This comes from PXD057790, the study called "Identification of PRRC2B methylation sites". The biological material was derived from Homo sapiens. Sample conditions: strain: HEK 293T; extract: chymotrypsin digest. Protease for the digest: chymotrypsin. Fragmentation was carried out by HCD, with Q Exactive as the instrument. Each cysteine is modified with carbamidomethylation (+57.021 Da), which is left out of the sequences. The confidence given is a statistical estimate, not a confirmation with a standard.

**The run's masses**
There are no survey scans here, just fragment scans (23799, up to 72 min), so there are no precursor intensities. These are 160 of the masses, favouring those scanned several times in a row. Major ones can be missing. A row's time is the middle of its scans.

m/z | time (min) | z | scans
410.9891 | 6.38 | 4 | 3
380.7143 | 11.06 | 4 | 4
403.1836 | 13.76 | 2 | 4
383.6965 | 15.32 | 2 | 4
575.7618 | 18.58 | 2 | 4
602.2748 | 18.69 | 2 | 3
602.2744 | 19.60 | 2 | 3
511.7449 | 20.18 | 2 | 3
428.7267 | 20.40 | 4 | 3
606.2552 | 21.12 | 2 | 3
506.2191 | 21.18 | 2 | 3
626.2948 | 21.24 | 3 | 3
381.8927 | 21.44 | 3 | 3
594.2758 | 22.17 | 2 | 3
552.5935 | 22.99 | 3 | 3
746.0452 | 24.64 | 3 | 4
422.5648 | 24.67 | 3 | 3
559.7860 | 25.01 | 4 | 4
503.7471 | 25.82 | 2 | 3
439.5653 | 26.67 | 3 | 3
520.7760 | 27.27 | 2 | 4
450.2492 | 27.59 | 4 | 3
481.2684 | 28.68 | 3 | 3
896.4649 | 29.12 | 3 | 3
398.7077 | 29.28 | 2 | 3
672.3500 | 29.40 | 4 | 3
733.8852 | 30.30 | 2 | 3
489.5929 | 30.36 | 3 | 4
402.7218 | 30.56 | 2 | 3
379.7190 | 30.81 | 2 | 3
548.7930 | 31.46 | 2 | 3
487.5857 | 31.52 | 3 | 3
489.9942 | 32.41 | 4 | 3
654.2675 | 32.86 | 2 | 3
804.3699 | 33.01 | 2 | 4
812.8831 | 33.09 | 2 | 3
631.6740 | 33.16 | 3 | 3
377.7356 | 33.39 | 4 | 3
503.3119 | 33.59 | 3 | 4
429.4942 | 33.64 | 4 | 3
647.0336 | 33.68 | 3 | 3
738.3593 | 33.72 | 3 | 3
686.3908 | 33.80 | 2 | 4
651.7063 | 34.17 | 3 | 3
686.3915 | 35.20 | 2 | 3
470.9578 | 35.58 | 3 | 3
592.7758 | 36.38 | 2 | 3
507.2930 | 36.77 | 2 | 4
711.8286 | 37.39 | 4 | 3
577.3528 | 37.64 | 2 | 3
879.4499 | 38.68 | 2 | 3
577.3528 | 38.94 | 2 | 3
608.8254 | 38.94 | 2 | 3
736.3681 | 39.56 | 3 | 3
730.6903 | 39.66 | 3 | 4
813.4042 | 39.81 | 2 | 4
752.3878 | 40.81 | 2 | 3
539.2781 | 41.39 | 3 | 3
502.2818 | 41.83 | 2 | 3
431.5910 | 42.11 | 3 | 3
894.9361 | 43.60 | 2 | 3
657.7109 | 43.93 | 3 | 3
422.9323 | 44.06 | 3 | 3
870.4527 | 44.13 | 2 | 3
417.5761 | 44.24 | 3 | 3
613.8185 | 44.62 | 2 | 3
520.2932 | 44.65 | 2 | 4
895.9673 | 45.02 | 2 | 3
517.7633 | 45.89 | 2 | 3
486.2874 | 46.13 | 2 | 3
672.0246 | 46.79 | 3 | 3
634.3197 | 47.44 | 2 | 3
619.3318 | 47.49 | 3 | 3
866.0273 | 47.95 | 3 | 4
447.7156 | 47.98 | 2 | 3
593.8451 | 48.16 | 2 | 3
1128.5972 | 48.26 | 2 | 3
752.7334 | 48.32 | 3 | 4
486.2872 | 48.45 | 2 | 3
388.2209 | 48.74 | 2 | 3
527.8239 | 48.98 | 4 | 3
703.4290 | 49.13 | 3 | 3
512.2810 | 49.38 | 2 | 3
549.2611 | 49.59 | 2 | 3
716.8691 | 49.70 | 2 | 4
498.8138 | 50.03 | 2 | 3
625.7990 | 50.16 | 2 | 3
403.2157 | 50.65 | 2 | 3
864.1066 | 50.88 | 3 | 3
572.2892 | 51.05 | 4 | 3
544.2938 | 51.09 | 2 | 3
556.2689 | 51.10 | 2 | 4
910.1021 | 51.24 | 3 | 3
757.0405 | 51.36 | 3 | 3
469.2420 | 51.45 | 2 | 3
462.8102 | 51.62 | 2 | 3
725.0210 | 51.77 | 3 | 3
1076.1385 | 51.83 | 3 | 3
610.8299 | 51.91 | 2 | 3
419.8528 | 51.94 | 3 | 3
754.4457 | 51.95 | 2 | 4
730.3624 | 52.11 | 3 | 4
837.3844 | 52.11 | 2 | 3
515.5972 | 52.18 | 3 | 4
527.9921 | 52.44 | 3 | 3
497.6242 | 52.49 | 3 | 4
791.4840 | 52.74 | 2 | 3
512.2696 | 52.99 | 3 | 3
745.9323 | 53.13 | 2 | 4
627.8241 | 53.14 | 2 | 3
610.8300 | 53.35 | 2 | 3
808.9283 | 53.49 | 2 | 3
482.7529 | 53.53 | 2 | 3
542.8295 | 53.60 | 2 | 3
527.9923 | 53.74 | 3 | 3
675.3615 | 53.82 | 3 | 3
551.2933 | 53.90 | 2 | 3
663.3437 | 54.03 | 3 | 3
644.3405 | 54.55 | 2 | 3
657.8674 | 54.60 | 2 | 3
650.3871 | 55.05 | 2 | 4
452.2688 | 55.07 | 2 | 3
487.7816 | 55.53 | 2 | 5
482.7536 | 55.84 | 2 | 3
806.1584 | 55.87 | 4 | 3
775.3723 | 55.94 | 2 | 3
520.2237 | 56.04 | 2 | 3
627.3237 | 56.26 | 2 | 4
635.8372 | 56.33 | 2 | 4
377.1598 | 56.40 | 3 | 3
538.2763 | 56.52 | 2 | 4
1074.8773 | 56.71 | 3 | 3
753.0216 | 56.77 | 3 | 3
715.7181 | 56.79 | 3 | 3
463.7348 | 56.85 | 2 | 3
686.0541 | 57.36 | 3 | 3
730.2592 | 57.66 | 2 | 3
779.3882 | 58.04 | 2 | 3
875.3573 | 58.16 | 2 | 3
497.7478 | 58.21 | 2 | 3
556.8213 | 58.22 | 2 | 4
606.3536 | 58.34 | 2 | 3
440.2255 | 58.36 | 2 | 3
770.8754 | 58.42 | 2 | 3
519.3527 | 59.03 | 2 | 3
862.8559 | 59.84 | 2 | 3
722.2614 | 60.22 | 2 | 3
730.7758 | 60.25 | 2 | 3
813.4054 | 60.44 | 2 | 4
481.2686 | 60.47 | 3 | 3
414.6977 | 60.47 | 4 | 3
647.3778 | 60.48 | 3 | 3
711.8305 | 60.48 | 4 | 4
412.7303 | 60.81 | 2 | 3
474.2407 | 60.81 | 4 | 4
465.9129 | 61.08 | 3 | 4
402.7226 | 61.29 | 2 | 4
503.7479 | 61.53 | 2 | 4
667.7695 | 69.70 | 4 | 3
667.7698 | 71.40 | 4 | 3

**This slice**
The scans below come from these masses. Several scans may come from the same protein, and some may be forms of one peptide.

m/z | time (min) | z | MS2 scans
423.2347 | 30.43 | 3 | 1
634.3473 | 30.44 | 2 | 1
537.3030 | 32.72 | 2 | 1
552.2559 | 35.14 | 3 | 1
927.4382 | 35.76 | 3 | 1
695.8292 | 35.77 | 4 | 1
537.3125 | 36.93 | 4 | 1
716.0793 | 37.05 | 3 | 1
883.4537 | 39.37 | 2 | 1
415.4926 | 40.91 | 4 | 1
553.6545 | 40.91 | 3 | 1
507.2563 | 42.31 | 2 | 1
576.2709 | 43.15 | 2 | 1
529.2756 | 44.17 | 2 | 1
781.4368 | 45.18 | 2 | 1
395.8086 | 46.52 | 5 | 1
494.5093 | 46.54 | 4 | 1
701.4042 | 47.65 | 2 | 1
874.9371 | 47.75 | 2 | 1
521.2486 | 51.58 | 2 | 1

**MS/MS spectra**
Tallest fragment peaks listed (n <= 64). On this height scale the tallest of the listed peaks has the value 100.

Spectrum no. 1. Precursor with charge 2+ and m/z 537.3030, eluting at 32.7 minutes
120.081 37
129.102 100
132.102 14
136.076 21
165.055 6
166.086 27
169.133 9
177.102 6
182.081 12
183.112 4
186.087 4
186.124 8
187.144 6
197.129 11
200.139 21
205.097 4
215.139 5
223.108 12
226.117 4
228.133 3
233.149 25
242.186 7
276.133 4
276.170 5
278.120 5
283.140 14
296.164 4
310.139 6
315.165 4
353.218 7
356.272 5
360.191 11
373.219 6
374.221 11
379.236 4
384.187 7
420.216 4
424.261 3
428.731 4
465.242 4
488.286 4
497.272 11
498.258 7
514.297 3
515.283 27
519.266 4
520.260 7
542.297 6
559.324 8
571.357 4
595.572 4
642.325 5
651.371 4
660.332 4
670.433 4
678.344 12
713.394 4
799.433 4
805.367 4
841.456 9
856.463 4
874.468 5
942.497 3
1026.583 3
Candidates:
#1 AKPVYPGQTL 99%
From: Peroxisomal multifunctional enzyme type 2 (HSD17B4, P51659)
What each peak is:
m/z 515.283: y5
m/z 233.149: y2
m/z 136.076: imm. Y
m/z 200.139: b2
m/z 283.140: int(PGQ)
m/z 132.102: y1
m/z 678.344: y6
m/z 497.272: y5-H2O
m/z 360.191: int(PVY)
m/z 841.456: b8
m/z 559.324: b5
m/z 498.258: y5-NH3
m/z 384.187: int(PGQT)
m/z 542.297: b5-NH3
m/z 642.325: int(PVYPGQ)
m/z 215.139: y2-H2O
m/z 874.468: y8
m/z 856.463: y8-H2O
m/z 713.394: b7
m/z 379.236: b4-NH3
m/z 660.332: y6-H2O
m/z 488.286: int(KPVY)
m/z 183.112: b2-NH3
m/z 942.497: b9

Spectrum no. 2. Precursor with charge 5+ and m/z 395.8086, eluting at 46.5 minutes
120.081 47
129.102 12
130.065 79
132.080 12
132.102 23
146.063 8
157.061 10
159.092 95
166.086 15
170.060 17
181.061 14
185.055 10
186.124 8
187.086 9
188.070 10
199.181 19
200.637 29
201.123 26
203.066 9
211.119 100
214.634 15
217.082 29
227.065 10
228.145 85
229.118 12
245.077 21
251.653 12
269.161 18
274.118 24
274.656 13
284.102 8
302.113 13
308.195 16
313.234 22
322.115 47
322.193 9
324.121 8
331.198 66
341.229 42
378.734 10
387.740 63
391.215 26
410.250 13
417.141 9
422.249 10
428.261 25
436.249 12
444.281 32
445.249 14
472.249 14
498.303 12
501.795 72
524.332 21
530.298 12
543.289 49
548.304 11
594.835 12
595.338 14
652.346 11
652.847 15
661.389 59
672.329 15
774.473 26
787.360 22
Candidates:
#1 ARISDEDWDIIHRVHL 99%
From: Peroxisomal multifunctional enzyme type 2 (HSD17B4, P51659)
What each peak is:
m/z 211.119: b2-NH3
m/z 159.092: imm. W
m/z 228.145: b2
m/z 501.795: y8^2
m/z 331.198: y5^2
m/z 387.740: y6^2
m/z 661.389: y5
m/z 543.289: b5
m/z 341.229: b3
m/z 444.281: y7^2
m/z 217.082: int(DE-CO)
m/z 201.123: int(IS)
m/z 774.473: y6
m/z 428.261: b4
m/z 274.118: int(DW-CO)
m/z 132.102: y1
m/z 787.360: b7
m/z 313.234: a3
m/z 245.077: int(DE)
m/z 524.332: y4
m/z 269.161: y2
m/z 672.329: b6
m/z 214.634: b4^2
m/z 652.847: y10^2+i
m/z 595.338: y9^2+i
m/z 472.249: int(RISD)
m/z 302.113: int(DW)
m/z 410.250: b4-H2O
m/z 229.118: int(DI)
m/z 594.835: y9^2
m/z 652.346: y10^2
m/z 185.055: int(SD-H2O)
m/z 227.065: int(DE-H2O)
m/z 203.066: int(SD)
m/z 417.141: int(DWD)

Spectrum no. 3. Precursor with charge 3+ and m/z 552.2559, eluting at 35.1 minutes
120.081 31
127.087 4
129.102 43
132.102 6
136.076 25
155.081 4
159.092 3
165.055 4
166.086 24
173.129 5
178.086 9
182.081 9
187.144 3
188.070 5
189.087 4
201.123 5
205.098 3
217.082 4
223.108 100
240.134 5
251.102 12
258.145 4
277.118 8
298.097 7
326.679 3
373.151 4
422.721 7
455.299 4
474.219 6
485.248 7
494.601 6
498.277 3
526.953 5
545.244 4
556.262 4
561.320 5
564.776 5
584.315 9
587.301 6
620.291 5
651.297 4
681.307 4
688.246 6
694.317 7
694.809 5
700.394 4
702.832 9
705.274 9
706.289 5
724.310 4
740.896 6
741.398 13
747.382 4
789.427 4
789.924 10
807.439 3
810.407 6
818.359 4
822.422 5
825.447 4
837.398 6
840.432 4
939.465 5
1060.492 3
Candidates:
#1 SYSEKELICHNQF 99%
From: Peroxisomal multifunctional enzyme type 2 (HSD17B4, P51659)
What each peak is:
m/z 223.108: a2
m/z 120.081: imm. F
m/z 136.076: imm. Y
m/z 166.086: y1
m/z 251.102: b2
m/z 702.832: y11^2
m/z 705.274: y5
m/z 277.118: y2-NH3
m/z 298.097: int(CH)
m/z 694.317: y11-NH3^2
m/z 688.246: y5-NH3
m/z 474.219: int(SEKE)
m/z 837.398: b7
m/z 240.134: int(EK-H2O)
m/z 724.310: b6
m/z 818.359: y6
m/z 545.244: y4
m/z 681.307: b11^2
m/z 189.087: int(SE-CO)
m/z 258.145: int(EK)
m/z 217.082: int(SE)
m/z 1060.492: y8

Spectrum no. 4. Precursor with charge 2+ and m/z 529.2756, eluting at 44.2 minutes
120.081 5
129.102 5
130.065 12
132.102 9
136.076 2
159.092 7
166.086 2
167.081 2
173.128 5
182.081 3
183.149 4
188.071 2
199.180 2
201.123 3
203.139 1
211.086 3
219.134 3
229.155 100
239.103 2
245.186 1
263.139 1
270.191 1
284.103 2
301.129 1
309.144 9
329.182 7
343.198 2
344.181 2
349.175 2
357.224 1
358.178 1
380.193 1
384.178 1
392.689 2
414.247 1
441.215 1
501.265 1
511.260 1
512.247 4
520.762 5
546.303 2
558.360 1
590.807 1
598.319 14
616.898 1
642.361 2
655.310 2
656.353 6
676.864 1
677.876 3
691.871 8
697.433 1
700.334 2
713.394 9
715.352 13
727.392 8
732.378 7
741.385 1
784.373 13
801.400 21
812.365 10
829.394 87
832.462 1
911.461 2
Candidates:
#1 RLSGDWNPL 99%
From: Peroxisomal multifunctional enzyme type 2 (HSD17B4, P51659)
What each peak is:
m/z 229.155: y2
m/z 829.394: b7
m/z 801.400: a7
m/z 715.352: b6
m/z 812.365: b7-NH3
m/z 132.102: y1
m/z 159.092: imm. W
m/z 173.128: int(LS-CO)
m/z 520.762: p-NH3^2
m/z 512.247: b5-NH3
m/z 201.123: int(LS)
m/z 349.175: b6-H2O^2
m/z 343.198: y3
m/z 358.178: b6^2
m/z 301.129: int(WN)
m/z 414.247: b4
m/z 357.224: b3
m/z 270.191: b2
m/z 511.260: b5-H2O

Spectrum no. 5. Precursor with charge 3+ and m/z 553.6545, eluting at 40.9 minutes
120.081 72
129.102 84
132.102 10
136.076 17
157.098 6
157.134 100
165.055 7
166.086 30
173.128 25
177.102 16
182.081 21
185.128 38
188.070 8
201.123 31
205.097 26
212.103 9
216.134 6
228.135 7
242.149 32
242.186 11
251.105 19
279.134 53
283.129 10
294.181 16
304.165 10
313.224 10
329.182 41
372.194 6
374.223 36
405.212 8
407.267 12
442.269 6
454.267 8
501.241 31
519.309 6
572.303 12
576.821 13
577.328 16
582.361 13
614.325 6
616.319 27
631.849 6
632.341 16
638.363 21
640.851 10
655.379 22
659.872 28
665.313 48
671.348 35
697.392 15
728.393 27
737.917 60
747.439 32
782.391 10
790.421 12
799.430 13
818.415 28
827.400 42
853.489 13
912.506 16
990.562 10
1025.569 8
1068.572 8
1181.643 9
Candidates:
#1 ALGVGASIKDPKDLKF 99%
From: Peroxisomal multifunctional enzyme type 2 (HSD17B4, P51659)
What each peak is:
m/z 157.134: a2
m/z 120.081: imm. F
m/z 737.917: y14^2
m/z 329.182: int(GASI)
m/z 185.128: b2
m/z 374.223: y6^2
m/z 242.149: b3
m/z 747.439: y6
m/z 166.086: y1
m/z 659.872: y12^2
m/z 912.506: b10
m/z 294.181: y2
m/z 582.361: int(PKDLK)
m/z 407.267: y3
m/z 990.562: y8
m/z 454.267: int(IKDP)
m/z 228.135: int(VGA)

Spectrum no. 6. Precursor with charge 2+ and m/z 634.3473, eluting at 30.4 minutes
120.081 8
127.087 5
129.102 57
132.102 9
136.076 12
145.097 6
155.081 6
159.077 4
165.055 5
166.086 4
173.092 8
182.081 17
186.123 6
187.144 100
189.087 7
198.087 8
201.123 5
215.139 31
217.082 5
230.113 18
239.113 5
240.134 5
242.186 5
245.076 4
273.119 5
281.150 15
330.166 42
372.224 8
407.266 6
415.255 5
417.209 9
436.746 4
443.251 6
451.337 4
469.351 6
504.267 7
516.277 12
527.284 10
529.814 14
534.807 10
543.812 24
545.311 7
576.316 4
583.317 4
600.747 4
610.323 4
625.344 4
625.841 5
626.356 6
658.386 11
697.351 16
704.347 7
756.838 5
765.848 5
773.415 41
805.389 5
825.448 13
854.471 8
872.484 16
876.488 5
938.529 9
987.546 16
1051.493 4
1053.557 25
Candidates:
#1 TIDLKSGSGKVY 99%
From: Peroxisomal multifunctional enzyme type 2 (HSD17B4, P51659)
What each peak is:
m/z 187.144: a2
m/z 330.166: b3
m/z 215.139: b2
m/z 1053.557: y10
m/z 543.812: b11^2
m/z 182.081: y1
m/z 697.351: y7
m/z 987.546: b10
m/z 281.150: y2
m/z 825.448: y8
m/z 136.076: imm. Y
m/z 534.807: b11-H2O^2
m/z 527.284: y10^2
m/z 938.529: y9
m/z 372.224: int(SGKV)
m/z 186.123: int(GK)
m/z 443.251: b4
m/z 242.186: int(LK)
m/z 415.255: a4
m/z 625.841: p-NH3^2
m/z 625.344: p-H2O^2
m/z 610.323: y6

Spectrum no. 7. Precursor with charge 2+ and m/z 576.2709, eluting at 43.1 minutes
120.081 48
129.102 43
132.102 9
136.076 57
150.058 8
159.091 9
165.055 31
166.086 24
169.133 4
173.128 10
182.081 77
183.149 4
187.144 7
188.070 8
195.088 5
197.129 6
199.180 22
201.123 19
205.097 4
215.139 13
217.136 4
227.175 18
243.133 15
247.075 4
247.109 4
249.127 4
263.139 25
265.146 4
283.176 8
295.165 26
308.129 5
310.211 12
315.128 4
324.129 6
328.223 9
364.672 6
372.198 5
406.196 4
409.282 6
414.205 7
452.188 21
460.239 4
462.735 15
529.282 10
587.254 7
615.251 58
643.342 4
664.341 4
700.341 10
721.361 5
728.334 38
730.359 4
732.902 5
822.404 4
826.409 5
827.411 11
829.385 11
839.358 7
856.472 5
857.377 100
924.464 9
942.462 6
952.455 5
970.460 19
Candidates:
#1 HGEQYLELY 99%
From: Peroxisomal multifunctional enzyme type 2 (HSD17B4, P51659)
What each peak is:
m/z 857.377: b7
m/z 182.081: y1
m/z 615.251: b5
m/z 136.076: imm. Y
m/z 728.334: b6
m/z 295.165: y2
m/z 452.188: b4
m/z 970.460: b8
m/z 243.133: int(LE)
m/z 215.139: int(LE-CO)
m/z 829.385: a7
m/z 700.341: a6
m/z 587.254: a5
m/z 942.462: a8
m/z 324.129: b3
m/z 364.672: b6^2
m/z 195.088: b2
m/z 308.129: b5^2
m/z 952.455: b8-H2O
m/z 315.128: int(GEQ)
m/z 406.196: y3-H2O

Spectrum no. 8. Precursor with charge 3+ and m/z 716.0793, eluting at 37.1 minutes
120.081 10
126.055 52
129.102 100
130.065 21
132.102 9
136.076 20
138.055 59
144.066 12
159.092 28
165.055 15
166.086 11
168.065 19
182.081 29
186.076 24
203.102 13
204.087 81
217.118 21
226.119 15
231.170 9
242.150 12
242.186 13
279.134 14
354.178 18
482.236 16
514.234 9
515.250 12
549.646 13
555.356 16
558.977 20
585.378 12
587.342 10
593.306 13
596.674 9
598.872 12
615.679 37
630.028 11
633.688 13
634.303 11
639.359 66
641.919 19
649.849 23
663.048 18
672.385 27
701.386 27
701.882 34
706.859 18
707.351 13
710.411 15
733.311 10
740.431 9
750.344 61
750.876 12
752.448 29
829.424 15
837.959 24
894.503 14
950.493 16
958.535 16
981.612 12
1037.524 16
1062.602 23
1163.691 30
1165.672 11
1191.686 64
Candidates:
#1 KGVVQVEKIKSPEDHIGAVL 90%
From: Nucleolar GTP-binding protein 2 (GNL2, Q13823)
What each peak is:
m/z 837.959: b15^2
m/z 1037.524: y10
m/z 950.493: y9
m/z 555.356: b10^2
m/z 958.535: b18^2
m/z 894.503: b16^2
m/z 598.872: b11^2
m/z 981.612: b9
m/z 231.170: y2
m/z 132.102: y1
m/z 740.431: b7

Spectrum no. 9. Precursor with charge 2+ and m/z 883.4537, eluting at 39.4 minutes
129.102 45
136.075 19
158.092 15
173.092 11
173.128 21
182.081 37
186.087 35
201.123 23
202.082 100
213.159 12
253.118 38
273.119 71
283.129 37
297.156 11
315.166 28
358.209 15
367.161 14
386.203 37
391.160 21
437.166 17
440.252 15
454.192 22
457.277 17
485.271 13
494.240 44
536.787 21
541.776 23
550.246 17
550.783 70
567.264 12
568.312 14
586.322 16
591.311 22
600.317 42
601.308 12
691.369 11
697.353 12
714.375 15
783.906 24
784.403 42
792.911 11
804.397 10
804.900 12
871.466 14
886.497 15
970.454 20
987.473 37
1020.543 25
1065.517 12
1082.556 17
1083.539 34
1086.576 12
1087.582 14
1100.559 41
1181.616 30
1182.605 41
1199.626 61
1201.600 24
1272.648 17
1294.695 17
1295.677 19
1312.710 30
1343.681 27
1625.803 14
Candidates:
#1 QTKVQETGDIVISNAY 99%
From: Peroxisomal multifunctional enzyme type 2 (HSD17B4, P51659)
What each peak is:
m/z 202.082: int(SN)
m/z 273.119: int(SNA)
m/z 550.783: b10^2
m/z 1199.626: b11
m/z 494.240: b9^2
m/z 600.317: b11^2
m/z 784.403: b15-NH3^2
m/z 1100.559: b10
m/z 1182.605: b11-NH3
m/z 253.118: y2
m/z 386.203: int(ISNA)
m/z 987.473: b9
m/z 182.081: y1
m/z 186.087: int(NA)
m/z 1083.539: b10-NH3
m/z 1312.710: b12
m/z 1181.616: b11-H2O
m/z 315.166: int(ISN)
m/z 783.906: b15-H2O^2
m/z 541.776: b10-H2O^2
m/z 201.123: int(IS)
m/z 454.192: y4
m/z 591.311: b11-H2O^2
m/z 173.128: int(IS-CO)
m/z 970.454: b9-NH3
m/z 136.075: imm. Y
m/z 1295.677: b12-NH3
m/z 457.277: b4
m/z 1294.695: b12-H2O
m/z 437.166: y4-NH3
m/z 550.246: y5-NH3
m/z 1082.556: b10-H2O
m/z 358.209: b3
m/z 158.092: int(NA-CO)
m/z 714.375: b6
m/z 440.252: b4-NH3
m/z 367.161: y3
m/z 568.312: b5-NH3
m/z 485.271: int(KVQE)
m/z 697.353: b6-NH3
m/z 213.159: int(IV)
m/z 792.911: b15^2
m/z 691.369: b13-H2O^2
m/z 297.156: int(ISN-H2O)

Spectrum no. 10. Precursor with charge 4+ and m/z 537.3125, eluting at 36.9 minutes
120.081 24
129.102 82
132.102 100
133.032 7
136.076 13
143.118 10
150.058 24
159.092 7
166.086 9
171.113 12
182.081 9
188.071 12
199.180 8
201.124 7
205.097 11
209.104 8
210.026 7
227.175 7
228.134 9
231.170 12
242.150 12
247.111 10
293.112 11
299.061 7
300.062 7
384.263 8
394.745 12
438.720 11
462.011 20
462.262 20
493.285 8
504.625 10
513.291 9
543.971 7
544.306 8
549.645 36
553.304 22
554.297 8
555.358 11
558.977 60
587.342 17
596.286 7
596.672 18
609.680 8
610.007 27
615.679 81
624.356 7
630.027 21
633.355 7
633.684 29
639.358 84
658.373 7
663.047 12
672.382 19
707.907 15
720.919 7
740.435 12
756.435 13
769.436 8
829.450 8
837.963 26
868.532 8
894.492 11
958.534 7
Same neutral mass as scan 8, at another charge and at about the same time. Recurring here: scan 8's b7, b10^2, b15^2, b18^2, y1 and y2.
Candidates:
#1 KGVVQVEKIKSPEDHIGAVL 99%
From: Nucleolar GTP-binding protein 2 (GNL2, Q13823)
What each peak is:
m/z 132.102: y1
m/z 639.358: b18^3
m/z 615.679: b17^3
m/z 558.977: b15^3
m/z 837.963: b15^2
m/z 672.382: b19^3
m/z 596.672: b16^3
m/z 231.170: y2
m/z 171.113: int(IG)
m/z 740.435: b7
m/z 242.150: int(IGA)
m/z 555.358: b10^2
m/z 143.118: int(IG-CO)
m/z 513.291: b14^3
m/z 228.134: int(VQ)
m/z 384.263: b4
m/z 829.450: b15-NH3^2
m/z 769.436: b14^2
m/z 868.532: b8
m/z 958.534: b18^2

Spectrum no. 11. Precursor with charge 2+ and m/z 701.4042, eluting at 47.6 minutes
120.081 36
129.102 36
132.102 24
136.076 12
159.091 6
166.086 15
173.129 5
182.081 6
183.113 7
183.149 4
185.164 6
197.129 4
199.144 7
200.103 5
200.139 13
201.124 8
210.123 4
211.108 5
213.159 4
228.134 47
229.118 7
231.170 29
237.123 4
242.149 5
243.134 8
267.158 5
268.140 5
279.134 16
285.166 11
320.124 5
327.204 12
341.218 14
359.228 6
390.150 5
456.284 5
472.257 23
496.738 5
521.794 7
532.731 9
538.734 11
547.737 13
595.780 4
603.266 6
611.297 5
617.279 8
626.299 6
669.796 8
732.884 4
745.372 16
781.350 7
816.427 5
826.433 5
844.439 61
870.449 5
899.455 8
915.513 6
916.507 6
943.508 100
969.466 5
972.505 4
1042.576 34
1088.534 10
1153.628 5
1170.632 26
Candidates:
#1 KVIDSSDVVVQVL via the M+1 peak 99%
From: Nucleolar GTP-binding protein 2 (GNL2, Q13823)
What each peak is:
m/z 943.508: b9
m/z 844.439: b8
m/z 228.134: int(VQ)
m/z 1042.576: b10
m/z 231.170: y2
m/z 1170.632: b11
m/z 132.102: y1
m/z 472.257: b9^2
m/z 745.372: b7
m/z 341.218: y3-H2O
m/z 200.139: int(VQ-CO)
m/z 327.204: int(VVQ)
m/z 201.124: int(ID-CO)
m/z 229.118: int(ID)
m/z 199.144: int(VV)
m/z 521.794: b10^2
m/z 359.228: y3
m/z 915.513: a9
m/z 826.433: b8-H2O
m/z 456.284: b4
m/z 213.159: y2-H2O

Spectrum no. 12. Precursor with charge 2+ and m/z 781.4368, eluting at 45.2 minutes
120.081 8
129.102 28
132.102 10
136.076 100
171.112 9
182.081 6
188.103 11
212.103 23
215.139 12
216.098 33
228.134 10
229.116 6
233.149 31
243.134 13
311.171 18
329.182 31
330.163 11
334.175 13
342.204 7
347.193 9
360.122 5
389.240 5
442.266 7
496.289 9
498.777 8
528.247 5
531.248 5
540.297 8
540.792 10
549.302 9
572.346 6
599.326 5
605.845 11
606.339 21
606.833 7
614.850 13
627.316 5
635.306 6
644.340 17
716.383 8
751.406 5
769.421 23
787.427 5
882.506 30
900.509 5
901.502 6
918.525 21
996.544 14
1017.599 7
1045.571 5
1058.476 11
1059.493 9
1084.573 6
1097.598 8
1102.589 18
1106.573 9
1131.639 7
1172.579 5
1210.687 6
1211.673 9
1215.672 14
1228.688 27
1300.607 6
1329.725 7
Candidates:
#1 IGYPNVGKSSVINTL 90%
From: Nucleolar GTP-binding protein 2 (GNL2, Q13823)
What each peak is:
m/z 136.076: imm. Y
m/z 216.098: int(NT)
m/z 233.149: y2
m/z 329.182: y3-H2O
m/z 1228.688: y12
m/z 212.103: int(PN)
m/z 606.339: y12-NH3^2
m/z 918.525: y9
m/z 311.171: int(PNV)
m/z 1102.589: b11
m/z 644.340: b6
m/z 1215.672: b12
m/z 334.175: b3
m/z 614.850: y12^2
m/z 215.139: y2-H2O
m/z 605.845: y12-H2O^2
m/z 188.103: int(NT-CO)
m/z 330.163: y3-NH3
m/z 228.134: int(IN)
m/z 132.102: y1
m/z 171.112: b2
m/z 347.193: y3
m/z 496.289: int(PNVGK)
m/z 1211.673: y12-NH3
m/z 716.383: y7-NH3
m/z 1017.599: y10
m/z 1131.639: y11
m/z 442.266: y4-H2O
m/z 1329.725: b13
m/z 1084.573: b11-H2O
m/z 1210.687: y12-H2O
m/z 901.502: y9-NH3
m/z 627.316: b6-NH3
m/z 900.509: y9-H2O
m/z 528.247: b5-NH3

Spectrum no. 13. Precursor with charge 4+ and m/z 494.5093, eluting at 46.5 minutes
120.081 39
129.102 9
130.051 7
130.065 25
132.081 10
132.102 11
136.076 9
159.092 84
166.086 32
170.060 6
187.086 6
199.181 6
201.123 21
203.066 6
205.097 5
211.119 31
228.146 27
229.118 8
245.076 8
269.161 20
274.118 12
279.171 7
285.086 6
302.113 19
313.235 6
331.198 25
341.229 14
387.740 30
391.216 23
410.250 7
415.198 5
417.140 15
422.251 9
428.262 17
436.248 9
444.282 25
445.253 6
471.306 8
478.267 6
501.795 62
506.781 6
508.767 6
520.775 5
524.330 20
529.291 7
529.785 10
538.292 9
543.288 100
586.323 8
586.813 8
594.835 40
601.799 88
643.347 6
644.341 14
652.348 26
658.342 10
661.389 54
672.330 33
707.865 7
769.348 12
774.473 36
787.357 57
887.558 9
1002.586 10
Same neutral mass as scan 2, at another charge and at about the same time. Shared peaks include that scan's y5, y5^2, y6, y6^2, y7^2, y8^2, y9^2 and y10^2.
Candidates:
#1 ARISDEDWDIIHRVHL 99%
From: Peroxisomal multifunctional enzyme type 2 (HSD17B4, P51659)
What each peak is:
m/z 543.288: b5
m/z 159.092: imm. W
m/z 501.795: y8^2
m/z 787.357: b7
m/z 661.389: y5
m/z 594.835: y9^2
m/z 774.473: y6
m/z 672.330: b6
m/z 211.119: b2-NH3
m/z 387.740: y6^2
m/z 228.146: b2
m/z 652.348: y10^2
m/z 444.282: y7^2
m/z 331.198: y5^2
m/z 201.123: int(IS)
m/z 524.330: y4
m/z 269.161: y2
m/z 302.113: int(DW)
m/z 428.262: b4
m/z 417.140: int(DWD)
m/z 341.229: b3
m/z 644.341: a6
m/z 274.118: int(DW-CO)
m/z 769.348: b7-H2O
m/z 132.102: y1
m/z 1002.586: y8
m/z 887.558: y7
m/z 229.118: int(DI)
m/z 586.323: y9-NH3^2
m/z 245.076: int(DE)
m/z 410.250: b4-H2O
m/z 707.865: y11-H2O^2
m/z 643.347: y10-H2O^2
m/z 203.066: int(SD)
m/z 313.235: a3
m/z 415.198: int(WDI)

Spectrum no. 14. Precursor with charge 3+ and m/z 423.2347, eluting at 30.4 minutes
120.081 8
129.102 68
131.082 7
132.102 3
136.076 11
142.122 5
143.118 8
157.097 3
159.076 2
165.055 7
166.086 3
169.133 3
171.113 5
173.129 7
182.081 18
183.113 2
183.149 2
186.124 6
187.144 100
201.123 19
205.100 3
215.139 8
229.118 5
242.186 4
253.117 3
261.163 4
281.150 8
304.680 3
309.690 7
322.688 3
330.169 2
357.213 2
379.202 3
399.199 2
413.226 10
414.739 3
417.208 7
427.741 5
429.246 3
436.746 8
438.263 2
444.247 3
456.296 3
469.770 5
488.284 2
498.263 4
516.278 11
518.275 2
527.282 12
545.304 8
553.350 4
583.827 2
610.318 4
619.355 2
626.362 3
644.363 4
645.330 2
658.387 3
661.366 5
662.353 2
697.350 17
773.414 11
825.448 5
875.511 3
Same neutral mass as scan 6, at another charge and at about the same time. Recurring here: that scan's b2, b3, y1, y2, y6, y7, y8 and y10^2.
Candidates:
#1 TIDLKSGSGKVY 99%
From: Peroxisomal multifunctional enzyme type 2 (HSD17B4, P51659)
What each peak is:
m/z 187.144: a2
m/z 201.123: int(ID-CO)
m/z 182.081: y1
m/z 697.350: y7
m/z 527.282: y10^2
m/z 136.076: imm. Y
m/z 413.226: y8^2
m/z 215.139: b2
m/z 281.150: y2
m/z 186.124: int(GK)
m/z 229.118: int(ID)
m/z 469.770: y9^2
m/z 825.448: y8
m/z 610.318: y6
m/z 242.186: int(LK)
m/z 444.247: int(DLKS)
m/z 518.275: y10-H2O^2
m/z 330.169: b3
m/z 357.213: int(DLK)
m/z 583.827: y11^2

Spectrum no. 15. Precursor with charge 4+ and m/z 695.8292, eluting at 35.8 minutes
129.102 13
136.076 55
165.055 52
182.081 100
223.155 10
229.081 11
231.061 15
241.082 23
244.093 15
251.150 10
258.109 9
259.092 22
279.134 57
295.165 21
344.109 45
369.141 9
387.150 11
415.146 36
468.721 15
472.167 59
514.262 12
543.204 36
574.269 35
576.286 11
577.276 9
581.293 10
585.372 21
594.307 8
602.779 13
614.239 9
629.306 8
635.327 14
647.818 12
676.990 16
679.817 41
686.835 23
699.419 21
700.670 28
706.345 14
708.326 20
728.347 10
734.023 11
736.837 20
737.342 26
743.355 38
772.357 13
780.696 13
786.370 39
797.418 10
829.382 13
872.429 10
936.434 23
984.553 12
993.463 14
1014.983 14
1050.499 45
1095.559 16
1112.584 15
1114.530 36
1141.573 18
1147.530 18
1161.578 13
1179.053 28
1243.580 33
Candidates:
#1 DQGKDRDLVTEDTGVRNEAQEEIY 90%
From: Nucleolar GTP-binding protein 2 (GNL2, Q13823)
What each peak is:
m/z 182.081: y1
m/z 136.076: imm. Y
m/z 1050.499: b19^2
m/z 786.370: b21^3
m/z 743.355: b20^3
m/z 1114.530: b20^2
m/z 1243.580: b22^2
m/z 700.670: b19^3
m/z 1179.053: b21^2
m/z 737.342: b13^2
m/z 295.165: y2
m/z 676.990: b18^3
m/z 244.093: b2
m/z 1014.983: b18^2
m/z 829.382: b22^3
m/z 514.262: b9^2
m/z 387.150: int(QEE)
m/z 369.141: int(QEE-H2O)
m/z 629.306: b11^2

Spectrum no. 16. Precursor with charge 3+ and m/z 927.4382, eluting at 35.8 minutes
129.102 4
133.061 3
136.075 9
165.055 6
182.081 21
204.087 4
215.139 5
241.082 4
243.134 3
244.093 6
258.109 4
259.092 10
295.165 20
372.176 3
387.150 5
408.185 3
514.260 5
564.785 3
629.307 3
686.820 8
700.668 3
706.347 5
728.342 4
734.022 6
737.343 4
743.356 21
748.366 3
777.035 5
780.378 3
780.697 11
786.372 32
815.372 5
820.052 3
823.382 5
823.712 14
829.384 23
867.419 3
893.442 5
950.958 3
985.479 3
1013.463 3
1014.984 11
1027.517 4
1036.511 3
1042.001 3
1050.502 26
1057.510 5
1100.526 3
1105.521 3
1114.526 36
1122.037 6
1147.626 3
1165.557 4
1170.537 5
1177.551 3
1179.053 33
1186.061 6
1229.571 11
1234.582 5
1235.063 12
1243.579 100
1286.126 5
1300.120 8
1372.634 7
The same neutral mass as scan 15, in a different charge state and at about the same time. The peaks in common include scan 15's b13^2, b18^2, b19^2, b20^2, b21^2, b22^2, y1 and y2.
Candidates:
#1 DQGKDRDLVTEDTGVRNEAQEEIY 99%
From: Nucleolar GTP-binding protein 2 (GNL2, Q13823)
What each peak is:
m/z 1243.579: b22^2
m/z 1114.526: b20^2
m/z 1179.053: b21^2
m/z 1050.502: b19^2
m/z 182.081: y1
m/z 295.165: y2
m/z 1235.063: b22-NH3^2
m/z 1014.984: b18^2
m/z 259.092: int(EE)
m/z 136.075: imm. Y
m/z 1300.120: b23^2
m/z 686.820: b12^2
m/z 1372.634: b12
m/z 244.093: b2
m/z 1170.537: b21-NH3^2
m/z 514.260: b9^2
m/z 215.139: int(EI-CO)
m/z 893.442: b16^2
m/z 387.150: int(QEE)
m/z 258.109: int(QE)
m/z 737.343: b13^2
m/z 728.342: b13-H2O^2
m/z 241.082: int(EE-H2O)
m/z 1027.517: b9
m/z 243.134: int(EI)
m/z 408.185: b7^2
m/z 629.307: b11^2
m/z 564.785: b10^2
m/z 372.176: int(EEI)
m/z 1105.521: b20-H2O^2

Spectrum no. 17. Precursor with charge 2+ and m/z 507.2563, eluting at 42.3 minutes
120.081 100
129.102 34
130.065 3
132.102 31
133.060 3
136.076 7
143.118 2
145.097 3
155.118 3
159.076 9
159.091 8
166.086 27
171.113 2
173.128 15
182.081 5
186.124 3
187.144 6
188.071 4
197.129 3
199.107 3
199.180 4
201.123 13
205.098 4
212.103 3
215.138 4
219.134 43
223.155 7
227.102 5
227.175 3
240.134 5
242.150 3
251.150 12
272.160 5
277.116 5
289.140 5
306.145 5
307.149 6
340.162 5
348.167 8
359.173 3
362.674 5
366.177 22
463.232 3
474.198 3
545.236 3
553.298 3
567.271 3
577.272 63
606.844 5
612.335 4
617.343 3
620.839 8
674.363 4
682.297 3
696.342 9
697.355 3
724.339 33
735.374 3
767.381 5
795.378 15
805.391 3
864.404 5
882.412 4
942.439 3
Candidates:
#1 HIDPNFASL 99%
From: Peroxisomal multifunctional enzyme type 2 (HSD17B4, P51659)
What each peak is:
m/z 120.081: imm. F
m/z 577.272: b5
m/z 219.134: y2
m/z 724.339: b6
m/z 132.102: y1
m/z 366.177: b3
m/z 795.378: b7
m/z 201.123: y2-H2O
m/z 251.150: b2
m/z 159.076: int(AS)
m/z 696.342: a6
m/z 348.167: b3-H2O
m/z 223.155: a2
m/z 272.160: y3-H2O
m/z 864.404: b8-H2O
m/z 362.674: b6^2
m/z 767.381: a7
m/z 289.140: b5^2
m/z 306.145: int(FAS)
m/z 882.412: b8
m/z 212.103: int(PN)
m/z 474.198: int(DPNF)
m/z 359.173: int(PNF)
m/z 463.232: b4

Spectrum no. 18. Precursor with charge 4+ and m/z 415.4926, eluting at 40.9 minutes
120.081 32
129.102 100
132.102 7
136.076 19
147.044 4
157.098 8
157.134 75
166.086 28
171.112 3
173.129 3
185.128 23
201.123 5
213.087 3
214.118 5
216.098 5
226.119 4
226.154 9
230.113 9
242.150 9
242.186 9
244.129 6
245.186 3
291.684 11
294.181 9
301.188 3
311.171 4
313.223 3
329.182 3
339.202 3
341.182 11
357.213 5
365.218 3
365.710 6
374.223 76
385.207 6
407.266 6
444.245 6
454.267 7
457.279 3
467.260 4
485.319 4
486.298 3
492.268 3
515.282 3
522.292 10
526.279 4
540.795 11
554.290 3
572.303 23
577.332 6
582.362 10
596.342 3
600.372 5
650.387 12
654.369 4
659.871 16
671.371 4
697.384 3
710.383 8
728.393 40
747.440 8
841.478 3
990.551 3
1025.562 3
The same neutral mass as scan 5, at another charge and at about the same time. The peaks in common include that scan's b2, b3, y1, y2, y3, y6, y6^2 and y12^2.
Candidates:
#1 ALGVGASIKDPKDLKF 99%
From: Peroxisomal multifunctional enzyme type 2 (HSD17B4, P51659)
What each peak is:
m/z 129.102: int(GV-CO)
m/z 374.223: y6^2
m/z 157.134: a2
m/z 120.081: imm. F
m/z 166.086: y1
m/z 185.128: b2
m/z 659.871: y12^2
m/z 650.387: y5
m/z 341.182: int(KDP)
m/z 522.292: y4
m/z 582.362: int(PKDLK)
m/z 242.186: int(IK)
m/z 294.181: y2
m/z 242.150: b3
m/z 226.154: int(PK)
m/z 157.098: int(GV)
m/z 747.440: y6
m/z 454.267: int(IKDP)
m/z 407.266: y3
m/z 365.710: y6-NH3^2
m/z 444.245: int(SIKD)
m/z 244.129: int(KD)
m/z 214.118: int(GVG)
m/z 357.213: int(IKD)
m/z 216.098: int(GAS)
m/z 201.123: int(SI)
m/z 171.112: int(LG)
m/z 173.129: int(SI-CO)
m/z 365.218: y6-H2O^2
m/z 213.087: int(DP)
m/z 329.182: int(GASI)

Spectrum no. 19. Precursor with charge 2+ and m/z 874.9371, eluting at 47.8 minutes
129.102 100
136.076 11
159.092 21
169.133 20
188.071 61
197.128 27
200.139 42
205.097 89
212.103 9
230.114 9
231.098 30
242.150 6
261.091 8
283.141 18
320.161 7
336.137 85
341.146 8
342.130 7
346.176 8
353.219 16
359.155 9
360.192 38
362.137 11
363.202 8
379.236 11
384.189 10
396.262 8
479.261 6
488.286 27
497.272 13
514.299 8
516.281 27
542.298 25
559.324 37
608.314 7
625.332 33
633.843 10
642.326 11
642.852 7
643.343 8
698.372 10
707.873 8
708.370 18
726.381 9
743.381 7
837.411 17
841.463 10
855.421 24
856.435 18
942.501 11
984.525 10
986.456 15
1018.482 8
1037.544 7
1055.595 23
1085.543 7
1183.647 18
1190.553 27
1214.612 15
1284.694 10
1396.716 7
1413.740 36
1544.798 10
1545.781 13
Against scan 1, this peptide measures about 675.27 Da heavier. Shared peaks include that scan's b2, b5, b8 and b9. Moved by the same mass: that scan's y5 to 1190.553 (y10 here).
Candidates:
#1 AKPVYPGQTLQTEMW 98%
From: Peroxisomal multifunctional enzyme type 2 (HSD17B4, P51659)
What each peak is:
m/z 205.097: y1
m/z 336.137: y2
m/z 200.139: b2
m/z 360.192: int(PVY)
m/z 559.324: b5
m/z 1413.740: b13
m/z 625.332: int(PGQTLQ)
m/z 231.098: int(TE)
m/z 197.128: int(PV)
m/z 1190.553: y10
m/z 488.286: int(KPVY)
m/z 542.298: b5-NH3
m/z 1055.595: b10
m/z 159.092: imm. W
m/z 169.133: int(PV-CO)
m/z 1183.647: b11
m/z 283.141: int(PGQ)
m/z 497.272: int(PGQTL)
m/z 136.076: imm. Y
m/z 642.326: int(PVYPGQ)
m/z 379.236: b4-NH3
m/z 362.137: int(TEM)
m/z 942.501: b9
m/z 633.843: b12-H2O^2
m/z 841.463: b8
m/z 384.189: int(PGQT)
m/z 1284.694: b12
m/z 698.372: b13-H2O^2
m/z 212.103: int(QT-H2O)
m/z 359.155: int(QTE)
m/z 230.114: int(QT)
m/z 261.091: int(EM)
m/z 341.146: int(QTE-H2O)
m/z 396.262: b4
m/z 642.852: b12^2
m/z 1396.716: b13-NH3
m/z 242.150: int(LQ)

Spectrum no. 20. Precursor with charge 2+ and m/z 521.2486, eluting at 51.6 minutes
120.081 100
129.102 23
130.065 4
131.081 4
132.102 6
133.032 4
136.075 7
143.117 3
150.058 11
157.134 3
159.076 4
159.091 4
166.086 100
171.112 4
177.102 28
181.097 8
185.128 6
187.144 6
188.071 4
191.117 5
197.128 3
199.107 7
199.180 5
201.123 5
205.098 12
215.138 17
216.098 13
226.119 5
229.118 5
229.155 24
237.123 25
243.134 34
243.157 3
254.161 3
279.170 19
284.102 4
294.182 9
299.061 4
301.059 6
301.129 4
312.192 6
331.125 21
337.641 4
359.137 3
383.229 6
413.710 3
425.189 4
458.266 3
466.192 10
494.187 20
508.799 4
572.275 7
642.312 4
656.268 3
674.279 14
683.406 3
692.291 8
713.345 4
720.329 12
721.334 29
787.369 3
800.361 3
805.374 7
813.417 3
Candidates:
#1 SQDYPTLAF 98%
From: Nucleolar GTP-binding protein 2 (GNL2, Q13823)
What each peak is:
m/z 166.086: y1
m/z 120.081: imm. F
m/z 237.123: y2
m/z 331.125: b3
m/z 494.187: b4
m/z 215.138: int(TL)
m/z 674.279: b6-H2O
m/z 216.098: b2
m/z 466.192: a4
m/z 294.182: int(PTL-H2O)
m/z 181.097: int(PT-H2O)
m/z 692.291: b6
m/z 199.107: int(PT)
m/z 805.374: b7
m/z 136.075: imm. Y
m/z 312.192: int(PTL)
m/z 187.144: int(TL-CO)
m/z 185.128: int(LA)
m/z 383.229: int(PTLA)
m/z 171.112: int(PT-CO)
m/z 197.128: int(TL-H2O)
m/z 157.134: int(LA-CO)
m/z 787.369: b7-H2O

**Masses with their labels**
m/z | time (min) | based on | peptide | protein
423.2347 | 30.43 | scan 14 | TIDLKSGSGKVY | HSD17B4
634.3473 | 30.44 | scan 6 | TIDLKSGSGKVY | HSD17B4
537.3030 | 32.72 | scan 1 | AKPVYPGQTL | HSD17B4
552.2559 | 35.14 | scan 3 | SYSEKELICHNQF | HSD17B4
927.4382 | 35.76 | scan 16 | DQGKDRDLVTEDTGVRNEAQEEIY | GNL2
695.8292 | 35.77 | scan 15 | DQGKDRDLVTEDTGVRNEAQEEIY | GNL2
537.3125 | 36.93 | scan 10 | KGVVQVEKIKSPEDHIGAVL | GNL2
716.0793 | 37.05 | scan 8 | KGVVQVEKIKSPEDHIGAVL | GNL2
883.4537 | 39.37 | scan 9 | QTKVQETGDIVISNAY | HSD17B4
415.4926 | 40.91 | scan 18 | ALGVGASIKDPKDLKF | HSD17B4
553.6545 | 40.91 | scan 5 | ALGVGASIKDPKDLKF | HSD17B4
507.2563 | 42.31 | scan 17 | HIDPNFASL | HSD17B4
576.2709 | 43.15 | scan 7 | HGEQYLELY | HSD17B4
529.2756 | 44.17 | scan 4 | RLSGDWNPL | HSD17B4
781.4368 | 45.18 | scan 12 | IGYPNVGKSSVINTL | GNL2
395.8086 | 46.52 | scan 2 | ARISDEDWDIIHRVHL | HSD17B4
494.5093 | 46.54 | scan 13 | ARISDEDWDIIHRVHL | HSD17B4
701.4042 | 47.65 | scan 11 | KVIDSSDVVVQVL via the M+1 peak | GNL2
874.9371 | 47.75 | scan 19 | AKPVYPGQTLQTEMW | HSD17B4
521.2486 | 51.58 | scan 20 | SQDYPTLAF | GNL2

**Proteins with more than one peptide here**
- Scans 1, 2, 3, 4, 5, 6, 7, 9, 13, 14, 17, 18 and 19: 10 peptides of Peroxisomal multifunctional enzyme type 2 (HSD17B4, P51659). These scans cover residues 109-124, 348-363, 406-414, 447-459, 506-523, 564-578, 587-602 and 665-676 of its 736 residues.
- Scans 8, 10, 11, 12, 15, 16 and 20: 5 peptides of Nucleolar GTP-binding protein 2 (GNL2, Q13823). These scans cover residues 175-198, 212-224, 273-281, 316-330 and 379-398 of its 731 residues.